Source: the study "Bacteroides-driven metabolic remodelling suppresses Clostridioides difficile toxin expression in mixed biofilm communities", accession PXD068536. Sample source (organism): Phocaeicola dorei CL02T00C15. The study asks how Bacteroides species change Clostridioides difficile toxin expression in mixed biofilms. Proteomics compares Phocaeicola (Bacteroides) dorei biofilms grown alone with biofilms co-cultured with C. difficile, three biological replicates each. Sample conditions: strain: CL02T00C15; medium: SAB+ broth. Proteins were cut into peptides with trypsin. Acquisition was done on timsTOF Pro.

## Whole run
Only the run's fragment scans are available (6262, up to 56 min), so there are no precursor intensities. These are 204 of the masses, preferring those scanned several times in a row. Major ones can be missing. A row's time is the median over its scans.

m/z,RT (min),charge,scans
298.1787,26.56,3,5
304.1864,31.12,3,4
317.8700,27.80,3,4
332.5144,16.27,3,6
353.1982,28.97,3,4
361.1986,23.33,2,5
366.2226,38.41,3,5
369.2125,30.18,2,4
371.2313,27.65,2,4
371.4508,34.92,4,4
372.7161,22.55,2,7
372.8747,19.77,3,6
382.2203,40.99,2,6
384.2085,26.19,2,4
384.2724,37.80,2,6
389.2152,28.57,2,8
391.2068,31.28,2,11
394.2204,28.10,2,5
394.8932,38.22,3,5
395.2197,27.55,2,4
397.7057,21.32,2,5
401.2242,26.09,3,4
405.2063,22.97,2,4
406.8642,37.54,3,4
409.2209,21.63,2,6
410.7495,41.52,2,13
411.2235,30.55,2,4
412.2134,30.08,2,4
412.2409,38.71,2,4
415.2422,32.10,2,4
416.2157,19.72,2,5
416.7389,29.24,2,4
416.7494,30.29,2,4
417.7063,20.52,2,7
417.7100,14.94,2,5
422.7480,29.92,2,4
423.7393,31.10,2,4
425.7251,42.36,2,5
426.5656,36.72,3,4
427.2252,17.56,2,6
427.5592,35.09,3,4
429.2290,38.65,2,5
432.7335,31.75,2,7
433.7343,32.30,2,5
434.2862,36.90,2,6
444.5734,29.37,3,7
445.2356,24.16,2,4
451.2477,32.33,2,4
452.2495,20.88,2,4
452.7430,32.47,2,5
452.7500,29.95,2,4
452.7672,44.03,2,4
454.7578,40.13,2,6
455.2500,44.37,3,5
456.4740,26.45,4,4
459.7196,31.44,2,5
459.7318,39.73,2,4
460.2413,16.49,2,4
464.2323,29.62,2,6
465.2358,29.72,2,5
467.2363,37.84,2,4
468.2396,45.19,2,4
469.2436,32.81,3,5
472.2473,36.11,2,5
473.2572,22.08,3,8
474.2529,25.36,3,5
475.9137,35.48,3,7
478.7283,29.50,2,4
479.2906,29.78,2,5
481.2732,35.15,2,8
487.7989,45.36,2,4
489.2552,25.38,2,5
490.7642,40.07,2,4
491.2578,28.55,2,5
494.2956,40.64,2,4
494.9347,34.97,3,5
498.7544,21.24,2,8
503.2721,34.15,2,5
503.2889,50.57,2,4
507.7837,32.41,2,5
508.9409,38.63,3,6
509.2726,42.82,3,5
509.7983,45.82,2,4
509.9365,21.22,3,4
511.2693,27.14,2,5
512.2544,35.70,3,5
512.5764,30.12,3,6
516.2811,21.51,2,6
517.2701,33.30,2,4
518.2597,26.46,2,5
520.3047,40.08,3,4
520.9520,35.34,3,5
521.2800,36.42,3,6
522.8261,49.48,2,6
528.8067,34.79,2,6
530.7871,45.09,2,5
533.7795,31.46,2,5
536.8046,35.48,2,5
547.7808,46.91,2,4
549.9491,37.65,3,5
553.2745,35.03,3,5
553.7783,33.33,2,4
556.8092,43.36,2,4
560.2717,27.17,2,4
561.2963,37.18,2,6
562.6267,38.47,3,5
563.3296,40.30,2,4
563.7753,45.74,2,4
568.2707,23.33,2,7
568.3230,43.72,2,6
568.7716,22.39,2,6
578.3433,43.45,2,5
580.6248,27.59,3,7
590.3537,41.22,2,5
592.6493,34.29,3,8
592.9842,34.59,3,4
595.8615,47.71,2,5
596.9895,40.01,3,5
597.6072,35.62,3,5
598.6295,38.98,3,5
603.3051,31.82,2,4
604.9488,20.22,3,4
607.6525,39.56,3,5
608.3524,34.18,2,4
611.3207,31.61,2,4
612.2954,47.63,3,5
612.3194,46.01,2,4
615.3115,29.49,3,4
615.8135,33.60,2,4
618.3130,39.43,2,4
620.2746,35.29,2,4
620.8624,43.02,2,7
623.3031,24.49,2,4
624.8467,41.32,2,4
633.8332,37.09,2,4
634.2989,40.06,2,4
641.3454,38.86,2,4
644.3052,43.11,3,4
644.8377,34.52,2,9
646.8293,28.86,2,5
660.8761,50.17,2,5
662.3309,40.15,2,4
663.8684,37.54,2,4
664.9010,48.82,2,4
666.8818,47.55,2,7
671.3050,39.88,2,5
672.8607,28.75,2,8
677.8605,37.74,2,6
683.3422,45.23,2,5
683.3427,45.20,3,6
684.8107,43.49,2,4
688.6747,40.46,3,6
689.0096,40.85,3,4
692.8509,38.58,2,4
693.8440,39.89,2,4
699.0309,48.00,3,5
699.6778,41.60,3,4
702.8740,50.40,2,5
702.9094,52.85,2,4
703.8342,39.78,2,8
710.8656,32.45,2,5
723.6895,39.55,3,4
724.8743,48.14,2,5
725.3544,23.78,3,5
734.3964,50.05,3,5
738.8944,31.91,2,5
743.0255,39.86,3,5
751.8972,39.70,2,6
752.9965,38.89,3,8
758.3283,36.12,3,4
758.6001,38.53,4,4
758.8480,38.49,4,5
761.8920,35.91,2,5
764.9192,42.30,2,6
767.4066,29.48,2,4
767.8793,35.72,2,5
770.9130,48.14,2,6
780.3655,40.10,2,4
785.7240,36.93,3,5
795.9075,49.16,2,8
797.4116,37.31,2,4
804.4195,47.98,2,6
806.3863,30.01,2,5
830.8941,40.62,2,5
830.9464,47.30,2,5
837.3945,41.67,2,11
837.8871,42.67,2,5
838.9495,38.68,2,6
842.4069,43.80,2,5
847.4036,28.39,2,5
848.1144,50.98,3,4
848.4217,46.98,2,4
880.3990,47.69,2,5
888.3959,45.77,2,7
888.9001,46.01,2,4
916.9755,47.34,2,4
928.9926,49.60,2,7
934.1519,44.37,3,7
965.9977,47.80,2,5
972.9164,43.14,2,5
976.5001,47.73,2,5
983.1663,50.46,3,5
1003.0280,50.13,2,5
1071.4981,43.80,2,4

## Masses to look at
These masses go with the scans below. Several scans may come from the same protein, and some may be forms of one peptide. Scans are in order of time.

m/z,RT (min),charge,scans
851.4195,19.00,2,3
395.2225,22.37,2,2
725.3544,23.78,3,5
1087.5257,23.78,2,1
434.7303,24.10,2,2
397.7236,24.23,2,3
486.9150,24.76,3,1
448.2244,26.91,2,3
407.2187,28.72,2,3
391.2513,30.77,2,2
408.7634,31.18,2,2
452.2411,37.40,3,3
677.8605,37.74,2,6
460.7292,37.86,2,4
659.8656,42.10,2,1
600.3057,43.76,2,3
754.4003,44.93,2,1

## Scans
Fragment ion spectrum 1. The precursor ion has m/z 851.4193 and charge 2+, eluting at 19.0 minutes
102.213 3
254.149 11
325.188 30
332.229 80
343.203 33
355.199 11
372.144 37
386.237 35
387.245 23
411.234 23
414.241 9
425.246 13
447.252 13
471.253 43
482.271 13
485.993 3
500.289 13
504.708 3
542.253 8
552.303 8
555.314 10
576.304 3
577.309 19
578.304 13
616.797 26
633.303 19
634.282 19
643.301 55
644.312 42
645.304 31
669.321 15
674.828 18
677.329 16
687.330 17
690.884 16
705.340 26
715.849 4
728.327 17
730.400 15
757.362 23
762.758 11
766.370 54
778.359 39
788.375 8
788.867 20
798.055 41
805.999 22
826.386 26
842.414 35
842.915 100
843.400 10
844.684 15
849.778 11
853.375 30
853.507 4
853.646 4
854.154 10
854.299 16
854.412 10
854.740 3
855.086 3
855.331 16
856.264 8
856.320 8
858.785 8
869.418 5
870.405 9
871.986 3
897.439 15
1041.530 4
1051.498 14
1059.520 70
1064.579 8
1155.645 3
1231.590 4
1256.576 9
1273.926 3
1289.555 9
Ranking:
* GITAAGGDPEKEEDGKK, 0.99
Protein: DUF4270 domain-containing protein (RVH45_03675, A0AAE4LRG6)
Annotation: 254.149 b3-H2O, 325.188 b4-H2O, 332.229 y3, 343.203 b4, 355.199 PEK internal, 386.237 a5, 414.241 b5, 447.252 y4, 471.253 b6, 576.304 y5, 643.301 b8, 687.330 y6-H2O, 705.340 y6, 715.849 y14++, 757.362 y15-H2O++, 766.370 y15++, 778.359 b16++, 842.414 precursor-H2O++, 842.915 precursor-NH3++, 1041.530 y9-H2O, 1059.520 y9, 1231.590 y11

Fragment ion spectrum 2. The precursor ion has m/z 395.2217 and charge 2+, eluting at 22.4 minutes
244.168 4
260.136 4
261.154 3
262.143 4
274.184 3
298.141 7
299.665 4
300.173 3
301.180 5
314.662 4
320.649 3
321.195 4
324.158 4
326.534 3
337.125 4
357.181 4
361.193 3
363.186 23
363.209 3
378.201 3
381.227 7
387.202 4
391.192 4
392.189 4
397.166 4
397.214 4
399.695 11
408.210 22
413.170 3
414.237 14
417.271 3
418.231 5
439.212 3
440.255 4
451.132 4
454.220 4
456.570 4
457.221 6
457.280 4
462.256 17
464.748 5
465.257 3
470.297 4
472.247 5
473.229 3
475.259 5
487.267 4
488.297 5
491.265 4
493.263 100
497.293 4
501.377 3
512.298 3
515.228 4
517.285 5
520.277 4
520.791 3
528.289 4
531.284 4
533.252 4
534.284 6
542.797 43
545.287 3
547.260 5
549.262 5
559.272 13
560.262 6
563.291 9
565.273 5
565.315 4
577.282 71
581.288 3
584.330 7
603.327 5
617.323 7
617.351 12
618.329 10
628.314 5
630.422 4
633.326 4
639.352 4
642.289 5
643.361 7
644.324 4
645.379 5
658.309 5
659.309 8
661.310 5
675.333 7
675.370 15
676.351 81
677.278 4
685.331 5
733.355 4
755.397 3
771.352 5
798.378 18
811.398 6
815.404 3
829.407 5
Ranking:
* IVDVTDK, 0.98
Protein: Dipeptidyl-peptidase (KSU80_04830, A0AB35C4M2)
Annotation: 262.143 y2, 363.186 y3, 462.256 y4, 559.272 y5-H2O, 560.262 y5-NH3, 577.282 y5, 676.351 y6

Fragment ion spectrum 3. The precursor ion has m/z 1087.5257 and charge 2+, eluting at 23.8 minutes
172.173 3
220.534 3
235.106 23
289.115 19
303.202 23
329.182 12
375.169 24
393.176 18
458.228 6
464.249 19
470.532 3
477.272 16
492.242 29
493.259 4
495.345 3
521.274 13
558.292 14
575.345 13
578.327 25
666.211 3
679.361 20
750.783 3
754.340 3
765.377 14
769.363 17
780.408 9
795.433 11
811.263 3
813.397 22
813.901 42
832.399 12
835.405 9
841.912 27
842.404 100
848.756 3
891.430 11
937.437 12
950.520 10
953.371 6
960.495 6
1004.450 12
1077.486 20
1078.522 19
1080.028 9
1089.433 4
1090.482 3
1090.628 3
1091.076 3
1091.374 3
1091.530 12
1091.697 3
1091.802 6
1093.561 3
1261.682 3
Ranking:
* AYSAVGPSTSKDETTTTSSGVK, 0.90
Protein: DUF4270 domain-containing protein (RVH45_03675, A0AAE4LRG6)
Annotation: 235.106 b2, 303.202 y3, 375.169 b4-H2O, 393.176 b4, 464.249 a5, 477.272 y5, 492.242 b5, 679.361 y7, 780.408 y8, 813.397 y16++, 813.901 y16++ M+1, 841.912 y17++, 891.430 y18++, 1078.522 precursor-H2O++

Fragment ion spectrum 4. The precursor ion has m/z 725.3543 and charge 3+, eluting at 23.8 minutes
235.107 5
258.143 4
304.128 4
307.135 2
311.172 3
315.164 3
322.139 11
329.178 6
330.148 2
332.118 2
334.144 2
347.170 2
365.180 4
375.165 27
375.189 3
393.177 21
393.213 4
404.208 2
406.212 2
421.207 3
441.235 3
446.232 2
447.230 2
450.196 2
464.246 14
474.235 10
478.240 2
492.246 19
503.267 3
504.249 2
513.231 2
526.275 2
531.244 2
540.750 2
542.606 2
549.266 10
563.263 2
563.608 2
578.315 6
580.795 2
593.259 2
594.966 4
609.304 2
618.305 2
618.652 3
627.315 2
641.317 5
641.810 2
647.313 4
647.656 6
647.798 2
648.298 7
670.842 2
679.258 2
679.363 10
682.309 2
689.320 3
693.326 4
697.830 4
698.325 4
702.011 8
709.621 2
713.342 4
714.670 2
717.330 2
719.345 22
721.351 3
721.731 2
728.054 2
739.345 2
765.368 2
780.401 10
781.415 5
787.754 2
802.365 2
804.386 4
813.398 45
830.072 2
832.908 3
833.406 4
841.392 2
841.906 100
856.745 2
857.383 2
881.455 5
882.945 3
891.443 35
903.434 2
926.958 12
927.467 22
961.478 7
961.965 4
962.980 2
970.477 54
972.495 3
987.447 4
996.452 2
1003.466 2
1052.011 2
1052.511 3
Same neutral mass as scan 3, in a different charge state and at about the same time. The peaks in common include scan 3's b2, b4, b5, y7, y8, y16++, y17++ and y18++.
Ranking:
* AYSAVGPSTSKDETTTTSSGVK, 0.99
Protein: DUF4270 domain-containing protein (RVH45_03675, A0AAE4LRG6)
Annotation: 235.107 b2, 258.143 SAV internal, 304.128 b3-H2O, 315.164 SAVG internal, 322.139 b3, 365.180 a4, 375.165 b4-H2O, 393.177 b4, 421.207 YSAV internal, 441.235 y9++, 474.235 b5-H2O, 492.246 b5, 549.266 b6, 563.263 y11++, 578.315 y6, 618.305 y12-H2O++, 627.315 y12++, 679.363 y7, 689.320 b14-NH3++, 697.830 b14++, 698.325 b14++ M+1, 719.345 precursor-H2O+++, 721.351 y14++, 739.345 b15-H2O++, 780.401 y8, 804.386 y16-H2O++, 813.398 y16++, 832.908 y17-H2O++, 833.406 y17-NH3++, 841.906 y17++, 881.455 y9, 891.443 y18++, 926.958 y19++, 927.467 y19++ M+1, 961.478 y20-H2O++, 961.965 y20-NH3++, 970.477 y20++, 1052.011 y21++, 1052.511 y21++ M+1

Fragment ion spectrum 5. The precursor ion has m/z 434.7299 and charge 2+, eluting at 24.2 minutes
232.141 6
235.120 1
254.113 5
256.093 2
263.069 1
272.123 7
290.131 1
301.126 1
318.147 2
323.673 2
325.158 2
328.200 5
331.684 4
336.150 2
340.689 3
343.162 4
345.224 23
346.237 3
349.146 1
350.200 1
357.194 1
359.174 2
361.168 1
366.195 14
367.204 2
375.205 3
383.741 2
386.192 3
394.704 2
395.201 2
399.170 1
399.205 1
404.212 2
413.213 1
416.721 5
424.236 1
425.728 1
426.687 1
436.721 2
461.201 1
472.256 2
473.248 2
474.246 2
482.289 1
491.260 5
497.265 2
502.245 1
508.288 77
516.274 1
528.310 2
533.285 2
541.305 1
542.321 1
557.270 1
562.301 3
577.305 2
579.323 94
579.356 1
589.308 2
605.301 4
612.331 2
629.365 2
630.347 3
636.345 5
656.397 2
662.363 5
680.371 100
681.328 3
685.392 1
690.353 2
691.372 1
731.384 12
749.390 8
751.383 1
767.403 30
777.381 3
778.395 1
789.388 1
Ranking:
* TSTAYLGR, 0.99
Protein: DUF4270 domain-containing protein (RVH45_03675, A0AAE4LRG6)
Annotation: 232.141 y2, 272.123 b3-H2O, 290.131 b3, 328.200 y3-NH3, 331.684 y6-H2O++, 340.689 y6++, 343.162 b4-H2O, 345.224 y3, 361.168 b4, 425.728 precursor-H2O++, 491.260 y4-NH3, 508.288 y4, 562.301 y5-NH3, 579.323 y5, 662.363 y6-H2O, 680.371 y6, 749.390 y7-H2O, 767.403 y7

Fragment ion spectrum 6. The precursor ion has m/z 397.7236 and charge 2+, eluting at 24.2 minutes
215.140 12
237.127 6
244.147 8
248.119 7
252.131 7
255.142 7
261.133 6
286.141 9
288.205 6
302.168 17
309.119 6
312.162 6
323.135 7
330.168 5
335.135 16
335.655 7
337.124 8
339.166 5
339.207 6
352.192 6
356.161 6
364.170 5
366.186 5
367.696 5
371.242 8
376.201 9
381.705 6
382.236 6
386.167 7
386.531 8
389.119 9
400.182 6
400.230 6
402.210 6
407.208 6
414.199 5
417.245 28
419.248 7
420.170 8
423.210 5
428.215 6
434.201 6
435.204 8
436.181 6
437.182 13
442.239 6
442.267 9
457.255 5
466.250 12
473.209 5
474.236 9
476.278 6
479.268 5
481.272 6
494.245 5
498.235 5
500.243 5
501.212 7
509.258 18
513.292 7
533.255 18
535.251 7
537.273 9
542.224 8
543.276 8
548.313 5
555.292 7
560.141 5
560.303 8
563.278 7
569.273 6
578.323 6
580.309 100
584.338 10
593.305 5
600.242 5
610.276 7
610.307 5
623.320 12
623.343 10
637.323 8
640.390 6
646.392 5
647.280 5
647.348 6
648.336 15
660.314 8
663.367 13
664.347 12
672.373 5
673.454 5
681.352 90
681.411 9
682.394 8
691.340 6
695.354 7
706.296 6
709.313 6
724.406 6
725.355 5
Ranking:
* LTYGNVK, 0.85
Protein: Dipeptidyl-peptidase (KSU80_04830, A0AB35C4M2)
Annotation: 215.140 b2, 335.135 YGN internal, 417.245 y4, 434.201 YGNV internal, 436.181 TYGN internal, 563.278 y5-NH3, 580.309 y5, 648.336 b6, 681.352 y6

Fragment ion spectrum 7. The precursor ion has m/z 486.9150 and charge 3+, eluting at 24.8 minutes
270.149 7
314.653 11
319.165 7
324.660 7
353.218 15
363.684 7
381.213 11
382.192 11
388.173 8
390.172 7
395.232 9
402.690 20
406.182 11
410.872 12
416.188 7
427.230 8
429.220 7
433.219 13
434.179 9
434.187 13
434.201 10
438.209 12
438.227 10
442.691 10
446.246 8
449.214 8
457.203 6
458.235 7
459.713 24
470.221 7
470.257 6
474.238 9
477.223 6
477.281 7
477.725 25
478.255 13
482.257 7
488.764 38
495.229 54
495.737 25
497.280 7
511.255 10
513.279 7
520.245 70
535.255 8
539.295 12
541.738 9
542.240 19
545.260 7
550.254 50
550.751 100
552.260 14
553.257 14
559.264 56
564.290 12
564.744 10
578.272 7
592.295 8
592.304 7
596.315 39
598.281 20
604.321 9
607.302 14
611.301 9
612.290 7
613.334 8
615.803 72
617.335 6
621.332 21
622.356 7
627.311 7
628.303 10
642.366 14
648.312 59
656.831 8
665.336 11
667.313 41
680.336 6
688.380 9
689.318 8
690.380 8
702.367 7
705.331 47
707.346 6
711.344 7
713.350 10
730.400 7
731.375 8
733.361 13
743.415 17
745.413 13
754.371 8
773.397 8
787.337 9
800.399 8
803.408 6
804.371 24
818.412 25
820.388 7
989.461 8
Ranking:
* EVIQANHFSNGSR, 0.90
Protein: DUF4270 domain-containing protein (RVH45_03675, A0AAE4LRG6)
Annotation: 402.690 y7++, 410.872 y11+++, 416.188 y4-NH3, 427.230 IQAN internal, 433.219 y4, 459.713 y8++, 470.257 b4, 495.229 y9++, 520.245 y5, 550.254 y10-H2O++, 550.751 y10-NH3++, 559.264 y10++, 615.803 y11++, 656.831 y12-NH3++, 665.336 y12++, 667.313 y6, 787.337 y7-NH3, 804.371 y7, 989.461 y9

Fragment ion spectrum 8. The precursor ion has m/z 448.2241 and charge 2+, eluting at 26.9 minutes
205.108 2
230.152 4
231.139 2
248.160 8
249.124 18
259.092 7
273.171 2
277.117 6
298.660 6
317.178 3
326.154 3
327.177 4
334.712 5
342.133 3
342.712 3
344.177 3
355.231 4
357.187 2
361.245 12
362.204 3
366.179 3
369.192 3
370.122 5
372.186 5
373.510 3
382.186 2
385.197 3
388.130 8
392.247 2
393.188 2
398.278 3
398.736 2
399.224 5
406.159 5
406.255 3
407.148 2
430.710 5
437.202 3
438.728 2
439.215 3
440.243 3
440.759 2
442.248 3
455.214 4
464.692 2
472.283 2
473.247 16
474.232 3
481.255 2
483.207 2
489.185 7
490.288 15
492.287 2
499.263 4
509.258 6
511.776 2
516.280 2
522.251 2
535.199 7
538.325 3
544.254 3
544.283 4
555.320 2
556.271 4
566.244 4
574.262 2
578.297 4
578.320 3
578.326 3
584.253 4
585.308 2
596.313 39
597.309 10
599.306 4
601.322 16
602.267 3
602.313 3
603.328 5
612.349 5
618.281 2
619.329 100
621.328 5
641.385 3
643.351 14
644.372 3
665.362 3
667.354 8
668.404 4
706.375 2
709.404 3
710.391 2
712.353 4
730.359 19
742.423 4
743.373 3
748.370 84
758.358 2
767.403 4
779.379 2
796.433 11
Ranking:
* FEEELTK, 0.99
Protein: DUF4270 domain-containing protein (RVH45_03675, A0AAE4LRG6)
Annotation: 230.152 y2-H2O, 248.160 y2, 249.124 a2, 259.092 EE internal, 277.117 b2, 361.245 y3, 366.179 y6-NH3++, 406.159 b3, 439.215 precursor-H2O++, 472.283 y4-H2O, 490.288 y4, 535.199 b4, 601.322 y5-H2O, 619.329 y5, 730.359 y6-H2O, 748.370 y6

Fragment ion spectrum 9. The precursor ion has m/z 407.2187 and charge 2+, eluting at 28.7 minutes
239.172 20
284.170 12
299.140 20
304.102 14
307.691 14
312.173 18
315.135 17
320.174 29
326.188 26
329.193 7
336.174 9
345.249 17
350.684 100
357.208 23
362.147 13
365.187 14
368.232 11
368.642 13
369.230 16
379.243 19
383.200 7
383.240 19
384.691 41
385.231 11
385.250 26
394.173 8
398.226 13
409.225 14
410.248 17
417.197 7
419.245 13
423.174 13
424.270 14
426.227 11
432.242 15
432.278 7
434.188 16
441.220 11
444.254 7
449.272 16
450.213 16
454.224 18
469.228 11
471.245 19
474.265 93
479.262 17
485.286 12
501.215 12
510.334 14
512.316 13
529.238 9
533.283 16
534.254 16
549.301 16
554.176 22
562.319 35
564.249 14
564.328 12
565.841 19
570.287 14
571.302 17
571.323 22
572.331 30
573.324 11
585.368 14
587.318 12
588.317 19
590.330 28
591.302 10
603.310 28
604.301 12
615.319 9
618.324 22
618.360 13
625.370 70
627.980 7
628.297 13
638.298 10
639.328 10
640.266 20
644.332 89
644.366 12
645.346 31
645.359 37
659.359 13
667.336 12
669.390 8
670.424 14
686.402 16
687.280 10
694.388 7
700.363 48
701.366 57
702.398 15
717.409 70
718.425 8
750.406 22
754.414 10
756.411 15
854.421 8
Ranking:
* GMDLLHK, 0.90
Protein: Dipeptidyl-peptidase (KSU80_04830, A0AB35C4M2)
Annotation: 284.170 y2, 304.102 b3, 510.334 y4, 625.370 y5, 639.328 a6, 667.336 b6, 756.411 y6

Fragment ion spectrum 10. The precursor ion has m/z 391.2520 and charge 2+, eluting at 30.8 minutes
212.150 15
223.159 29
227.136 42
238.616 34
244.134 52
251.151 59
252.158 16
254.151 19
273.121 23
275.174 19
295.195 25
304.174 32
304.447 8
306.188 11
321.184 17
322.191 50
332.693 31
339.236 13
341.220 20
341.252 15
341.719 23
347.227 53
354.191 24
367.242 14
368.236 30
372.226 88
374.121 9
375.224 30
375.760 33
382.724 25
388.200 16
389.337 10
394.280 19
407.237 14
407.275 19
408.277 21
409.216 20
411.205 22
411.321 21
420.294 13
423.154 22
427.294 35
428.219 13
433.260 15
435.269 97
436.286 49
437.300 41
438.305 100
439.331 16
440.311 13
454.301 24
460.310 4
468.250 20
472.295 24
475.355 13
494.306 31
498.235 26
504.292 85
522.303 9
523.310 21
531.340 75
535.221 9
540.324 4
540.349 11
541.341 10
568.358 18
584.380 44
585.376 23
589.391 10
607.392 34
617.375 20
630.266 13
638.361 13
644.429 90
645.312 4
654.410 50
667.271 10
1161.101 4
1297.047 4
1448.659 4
Ranking:
* HLAISLK, 0.99
Protein: Dipeptidyl-peptidase (KSU80_04830, A0AB35C4M2)
Annotation: 223.159 a2, 251.151 b2, 304.174 b3-H2O, 322.191 b3, 347.227 y3, 407.275 a4, 435.269 b4, 460.310 y4, 494.306 a5, 504.292 b5-H2O, 522.303 b5, 531.340 y5, 617.375 b6-H2O, 644.429 y6

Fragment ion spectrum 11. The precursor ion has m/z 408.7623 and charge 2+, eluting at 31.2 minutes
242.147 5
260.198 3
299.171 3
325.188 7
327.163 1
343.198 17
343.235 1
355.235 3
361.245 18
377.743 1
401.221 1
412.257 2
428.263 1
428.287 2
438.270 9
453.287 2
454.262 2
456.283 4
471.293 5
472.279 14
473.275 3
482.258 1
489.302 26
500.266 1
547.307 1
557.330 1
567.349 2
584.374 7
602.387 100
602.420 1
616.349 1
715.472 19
Ranking:
* TIIQTIK, 0.99
Protein: DUF4270 domain-containing protein (RVH45_03675, A0AAE4LRG6)
Annotation: 260.198 y2, 325.188 IQT-H2O internal, 343.198 IQT internal, 343.235 y3-H2O, 355.235 IIQ internal, 361.245 y3, 428.287 a4, 438.270 b4-H2O, 456.283 b4, 471.293 y4-H2O, 472.279 y4-NH3, 489.302 y4, 557.330 b5, 584.374 y5-H2O, 602.387 y5, 715.472 y6

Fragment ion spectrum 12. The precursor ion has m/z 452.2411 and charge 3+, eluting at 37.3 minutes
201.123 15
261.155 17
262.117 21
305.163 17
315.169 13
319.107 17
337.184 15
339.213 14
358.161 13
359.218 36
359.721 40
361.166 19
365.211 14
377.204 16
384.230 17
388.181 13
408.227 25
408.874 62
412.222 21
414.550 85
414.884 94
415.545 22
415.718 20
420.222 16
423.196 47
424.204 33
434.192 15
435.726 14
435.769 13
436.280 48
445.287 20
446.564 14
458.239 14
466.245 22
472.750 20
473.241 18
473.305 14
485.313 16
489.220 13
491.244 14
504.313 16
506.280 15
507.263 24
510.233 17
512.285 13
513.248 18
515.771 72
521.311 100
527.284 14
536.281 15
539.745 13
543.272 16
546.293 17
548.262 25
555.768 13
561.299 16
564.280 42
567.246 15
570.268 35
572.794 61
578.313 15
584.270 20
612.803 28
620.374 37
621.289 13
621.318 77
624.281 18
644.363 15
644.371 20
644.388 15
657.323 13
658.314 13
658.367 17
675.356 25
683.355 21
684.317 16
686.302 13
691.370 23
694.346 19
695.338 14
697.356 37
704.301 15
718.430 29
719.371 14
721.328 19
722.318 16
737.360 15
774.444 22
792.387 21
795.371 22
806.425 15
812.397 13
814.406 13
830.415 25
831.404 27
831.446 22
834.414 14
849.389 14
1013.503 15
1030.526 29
Ranking:
* LPNSLGDHIFNK, 0.99
Protein: DUF4270 domain-containing protein (RVH45_03675, A0AAE4LRG6)
Annotation: 261.155 y2, 315.169 NSL internal, 408.227 y3, 412.222 b4, 414.550 y11+++, 414.884 y11+++ M+1, 415.718 y7++, 446.564 precursor-NH3+++, 507.263 y9-NH3++, 513.248 DHIF internal, 515.771 y9++, 521.311 y4, 564.280 y10-NH3++, 572.794 y10++, 584.270 PNSLGD internal, 612.803 y11-NH3++, 621.318 y11++, 658.367 y5, 697.356 b7, 806.425 a8, 812.397 y7-H2O, 830.415 y7, 834.414 b8, 1013.503 y9-NH3, 1030.526 y9

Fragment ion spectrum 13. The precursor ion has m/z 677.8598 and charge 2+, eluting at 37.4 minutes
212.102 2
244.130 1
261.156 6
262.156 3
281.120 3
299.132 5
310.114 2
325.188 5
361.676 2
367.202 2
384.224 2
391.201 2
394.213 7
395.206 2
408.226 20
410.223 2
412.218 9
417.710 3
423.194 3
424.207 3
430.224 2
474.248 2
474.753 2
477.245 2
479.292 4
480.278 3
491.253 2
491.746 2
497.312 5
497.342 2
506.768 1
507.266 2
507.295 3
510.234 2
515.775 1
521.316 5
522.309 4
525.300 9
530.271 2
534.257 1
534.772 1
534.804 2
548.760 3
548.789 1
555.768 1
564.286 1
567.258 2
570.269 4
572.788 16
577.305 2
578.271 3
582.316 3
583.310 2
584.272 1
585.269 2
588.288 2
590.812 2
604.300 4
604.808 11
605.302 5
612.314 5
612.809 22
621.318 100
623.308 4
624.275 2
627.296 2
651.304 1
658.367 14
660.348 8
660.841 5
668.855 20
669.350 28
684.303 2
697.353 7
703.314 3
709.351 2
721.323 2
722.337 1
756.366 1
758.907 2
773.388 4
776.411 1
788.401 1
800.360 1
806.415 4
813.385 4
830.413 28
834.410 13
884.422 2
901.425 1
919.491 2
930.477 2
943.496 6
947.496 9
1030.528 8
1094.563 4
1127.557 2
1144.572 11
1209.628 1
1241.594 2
Same neutral mass as scan 12, at another charge and at about the same time. Shared peaks include scan 12's y3, y4, y5, y7, y9, y9++, y10++ and y11++.
Ranking:
* LPNSLGDHIFNK, 0.99
Protein: DUF4270 domain-containing protein (RVH45_03675, A0AAE4LRG6)
Annotation: 212.102 PN internal, 244.130 y2-NH3, 261.156 y2, 299.132 PNS internal, 310.114 GDH internal, 325.188 b3, 384.224 a4, 391.201 y3-NH3, 394.213 b4-H2O, 408.226 y3, 412.218 b4, 417.710 b8++, 474.248 b9++, 474.753 b9++ M+1, 506.768 y9-H2O++, 507.295 b5-H2O, 515.775 y9++, 521.316 y4, 525.300 b5, 564.286 y10-NH3++, 572.788 y10++, 582.316 b6, 604.808 b11++, 612.314 y11-H2O++, 612.809 y11-NH3++, 621.318 y11++, 658.367 y5, 668.855 precursor-H2O++, 669.350 precursor-NH3++, 697.353 b7, 756.366 y6-NH3, 773.388 y6, 806.415 a8, 813.385 y7-NH3, 830.413 y7, 834.410 b8, 930.477 b9-NH3, 943.496 y8, 947.496 b9, 1030.528 y9, 1094.563 b10, 1127.557 y10-NH3, 1144.572 y10

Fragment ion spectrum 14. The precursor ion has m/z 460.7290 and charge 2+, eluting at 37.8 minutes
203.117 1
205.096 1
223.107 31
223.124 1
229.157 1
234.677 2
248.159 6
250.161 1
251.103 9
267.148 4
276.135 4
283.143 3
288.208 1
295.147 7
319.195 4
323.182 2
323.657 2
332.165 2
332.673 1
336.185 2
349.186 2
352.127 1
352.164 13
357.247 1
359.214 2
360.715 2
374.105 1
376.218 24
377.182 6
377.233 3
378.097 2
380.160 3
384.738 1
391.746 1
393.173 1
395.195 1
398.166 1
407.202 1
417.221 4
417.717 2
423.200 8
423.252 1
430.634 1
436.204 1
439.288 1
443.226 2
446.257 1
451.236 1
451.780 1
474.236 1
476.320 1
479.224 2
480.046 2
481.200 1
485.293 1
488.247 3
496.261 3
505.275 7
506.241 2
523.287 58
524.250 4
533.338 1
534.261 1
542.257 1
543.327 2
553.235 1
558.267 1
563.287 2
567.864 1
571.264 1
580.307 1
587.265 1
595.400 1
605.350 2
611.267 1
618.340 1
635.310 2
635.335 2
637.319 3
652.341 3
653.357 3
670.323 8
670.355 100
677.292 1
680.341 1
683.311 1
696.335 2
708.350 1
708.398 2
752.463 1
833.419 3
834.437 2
Ranking:
* SYFFGATK, 0.99
Protein: DUF4270 domain-containing protein (RVH45_03675, A0AAE4LRG6)
Annotation: 205.096 FG internal, 223.107 a2, 248.159 y2, 251.103 b2, 276.135 FGA internal, 319.195 y3, 352.164 FFG internal, 376.218 y4, 377.182 FGAT internal, 380.160 b3-H2O, 398.166 b3, 417.221 y7++, 423.200 FFGA internal, 505.275 y5-H2O, 523.287 y5, 652.341 y6-H2O, 670.355 y6, 833.419 y7

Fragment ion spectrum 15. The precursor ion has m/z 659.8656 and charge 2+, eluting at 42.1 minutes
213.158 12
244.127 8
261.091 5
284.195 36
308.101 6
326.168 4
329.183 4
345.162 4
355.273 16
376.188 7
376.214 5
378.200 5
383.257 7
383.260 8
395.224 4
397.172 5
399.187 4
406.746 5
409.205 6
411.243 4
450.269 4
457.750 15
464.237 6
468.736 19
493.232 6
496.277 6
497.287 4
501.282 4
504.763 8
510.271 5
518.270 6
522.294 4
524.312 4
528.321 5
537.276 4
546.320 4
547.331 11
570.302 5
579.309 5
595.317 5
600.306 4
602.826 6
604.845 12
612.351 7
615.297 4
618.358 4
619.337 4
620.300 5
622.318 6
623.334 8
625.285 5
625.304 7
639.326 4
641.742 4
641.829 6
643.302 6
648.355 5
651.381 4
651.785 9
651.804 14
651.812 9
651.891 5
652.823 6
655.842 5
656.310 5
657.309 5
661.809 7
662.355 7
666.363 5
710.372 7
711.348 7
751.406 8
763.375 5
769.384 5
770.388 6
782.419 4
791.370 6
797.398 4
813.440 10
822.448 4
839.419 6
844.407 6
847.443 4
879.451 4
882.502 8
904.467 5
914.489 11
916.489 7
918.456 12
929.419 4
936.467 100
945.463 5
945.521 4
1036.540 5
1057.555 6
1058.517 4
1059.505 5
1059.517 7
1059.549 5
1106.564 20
Ranking:
* VLAVPESTVEFK, 0.99
Protein: Efflux RND transporter periplasmic adaptor subunit (F2Z07_19045, A0A5C6LH79)
Annotation: 213.158 b2, 284.195 b3, 326.168 VPE internal, 376.188 VEF internal, 383.260 b4, 468.736 y8++, 518.270 y9++, 522.294 y4, 623.334 y5, 710.372 y6, 839.419 y7, 918.456 y8-H2O, 936.467 y8, 1106.564 y10

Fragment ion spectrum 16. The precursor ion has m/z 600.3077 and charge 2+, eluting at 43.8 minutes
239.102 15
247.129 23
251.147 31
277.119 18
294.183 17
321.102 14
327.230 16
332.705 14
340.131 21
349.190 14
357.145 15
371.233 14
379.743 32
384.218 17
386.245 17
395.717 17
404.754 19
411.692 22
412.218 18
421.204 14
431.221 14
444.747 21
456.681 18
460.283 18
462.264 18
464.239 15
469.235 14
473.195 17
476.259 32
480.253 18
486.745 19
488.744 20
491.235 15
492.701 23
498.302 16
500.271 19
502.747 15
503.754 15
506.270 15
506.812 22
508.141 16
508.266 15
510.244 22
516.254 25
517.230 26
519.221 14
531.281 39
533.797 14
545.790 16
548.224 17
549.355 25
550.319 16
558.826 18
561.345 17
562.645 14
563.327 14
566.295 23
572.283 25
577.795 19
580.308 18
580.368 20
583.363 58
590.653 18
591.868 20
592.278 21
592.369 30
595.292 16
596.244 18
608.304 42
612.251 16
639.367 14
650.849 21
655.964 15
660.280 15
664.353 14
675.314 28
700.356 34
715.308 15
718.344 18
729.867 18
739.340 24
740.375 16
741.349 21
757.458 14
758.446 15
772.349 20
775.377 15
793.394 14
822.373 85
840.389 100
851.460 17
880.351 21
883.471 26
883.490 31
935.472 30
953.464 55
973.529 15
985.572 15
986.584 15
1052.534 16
Ranking:
* HLIDEMTIVE, 0.99
Protein: Dipeptidyl-peptidase (KSU80_04830, A0AB35C4M2)
Annotation: 247.129 y2, 251.147 b2, 411.692 b7-H2O++, 580.308 a5, 608.304 b5, 739.340 b6, 822.373 b7-H2O, 840.389 b7, 935.472 b8-H2O, 953.464 b8, 1052.534 b9

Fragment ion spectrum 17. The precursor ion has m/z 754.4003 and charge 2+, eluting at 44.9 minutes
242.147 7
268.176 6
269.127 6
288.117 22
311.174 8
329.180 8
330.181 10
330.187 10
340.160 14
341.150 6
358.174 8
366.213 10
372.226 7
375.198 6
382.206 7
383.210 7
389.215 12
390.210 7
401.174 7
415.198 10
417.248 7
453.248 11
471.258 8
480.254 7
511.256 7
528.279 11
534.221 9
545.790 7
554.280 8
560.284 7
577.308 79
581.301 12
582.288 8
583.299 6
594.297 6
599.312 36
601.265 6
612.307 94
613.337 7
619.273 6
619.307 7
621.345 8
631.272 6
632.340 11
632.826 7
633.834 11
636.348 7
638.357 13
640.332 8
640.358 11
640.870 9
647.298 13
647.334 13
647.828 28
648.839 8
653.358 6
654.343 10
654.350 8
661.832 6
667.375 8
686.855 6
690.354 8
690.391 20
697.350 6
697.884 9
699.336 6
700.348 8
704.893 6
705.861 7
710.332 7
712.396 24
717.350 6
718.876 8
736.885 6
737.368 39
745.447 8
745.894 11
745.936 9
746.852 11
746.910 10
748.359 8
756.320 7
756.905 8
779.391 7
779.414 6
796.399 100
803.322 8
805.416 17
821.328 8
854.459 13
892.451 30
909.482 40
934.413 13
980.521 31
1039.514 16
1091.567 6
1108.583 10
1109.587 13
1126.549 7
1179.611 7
Ranking:
* AGISAQALPFYAGNK, 0.99
Protein: Dipeptidyl-peptidase (KSU80_04830, A0AB35C4M2)
Annotation: 242.147 b3, 311.174 b4-H2O, 329.180 b4, 382.206 b5-H2O, 389.215 y4, 511.256 b6-NH3, 528.279 b6, 581.301 b7-H2O, 582.288 b7-NH3, 599.312 b7, 633.834 y12++, 699.336 y6, 712.396 b8, 718.876 y14++, 745.894 precursor-NH3++, 796.399 y7, 892.451 y8-NH3, 909.482 y8, 980.521 y9, 1091.567 y10-NH3, 1108.583 y10, 1109.587 y10 M+1, 1179.611 y11

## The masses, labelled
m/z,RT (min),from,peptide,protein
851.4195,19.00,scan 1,GITAAGGDPEKEEDGKK,DUF4270 domain-containing protein (A0AAE4LRG6)
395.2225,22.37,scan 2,IVDVTDK,Dipeptidyl-peptidase (A0AB35C4M2)
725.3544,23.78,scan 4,AYSAVGPSTSKDETTTTSSGVK,DUF4270 domain-containing protein (A0AAE4LRG6)
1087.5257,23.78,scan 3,AYSAVGPSTSKDETTTTSSGVK,DUF4270 domain-containing protein (A0AAE4LRG6)
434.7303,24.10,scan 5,TSTAYLGR,DUF4270 domain-containing protein (A0AAE4LRG6)
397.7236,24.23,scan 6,LTYGNVK,Dipeptidyl-peptidase (A0AB35C4M2)
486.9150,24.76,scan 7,EVIQANHFSNGSR,DUF4270 domain-containing protein (A0AAE4LRG6)
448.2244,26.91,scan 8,FEEELTK,DUF4270 domain-containing protein (A0AAE4LRG6)
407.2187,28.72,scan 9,GMDLLHK,Dipeptidyl-peptidase (A0AB35C4M2)
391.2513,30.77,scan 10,HLAISLK,Dipeptidyl-peptidase (A0AB35C4M2)
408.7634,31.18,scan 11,TIIQTIK,DUF4270 domain-containing protein (A0AAE4LRG6)
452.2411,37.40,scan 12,LPNSLGDHIFNK,DUF4270 domain-containing protein (A0AAE4LRG6)
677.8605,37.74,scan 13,LPNSLGDHIFNK,DUF4270 domain-containing protein (A0AAE4LRG6)
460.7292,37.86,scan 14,SYFFGATK,DUF4270 domain-containing protein (A0AAE4LRG6)
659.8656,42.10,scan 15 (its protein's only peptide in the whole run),VLAVPESTVEFK,Efflux RND transporter periplasmic adaptor subunit (A0A5C6LH79) (rests on one peptide)
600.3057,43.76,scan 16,HLIDEMTIVE,Dipeptidyl-peptidase (A0AB35C4M2)
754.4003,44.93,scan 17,AGISAQALPFYAGNK,Dipeptidyl-peptidase (A0AB35C4M2)

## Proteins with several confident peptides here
- Scans 1, 3, 4, 5, 7, 8, 11, 12, 13 and 14: 8 peptides of DUF4270 domain-containing protein (RVH45_03675, A0AAE4LRG6). These scans cover residues 59-66, 91-97, 158-179, 182-200, 263-283 and 401-417 of its 476 residues.
- Scans 2, 6, 9, 10, 16 and 17: 6 peptides of Dipeptidyl-peptidase (KSU80_04830, A0AB35C4M2). These scans cover residues 130-136, 174-188, 257-263, 549-555, 580-586 and 712-721 of its 721 residues.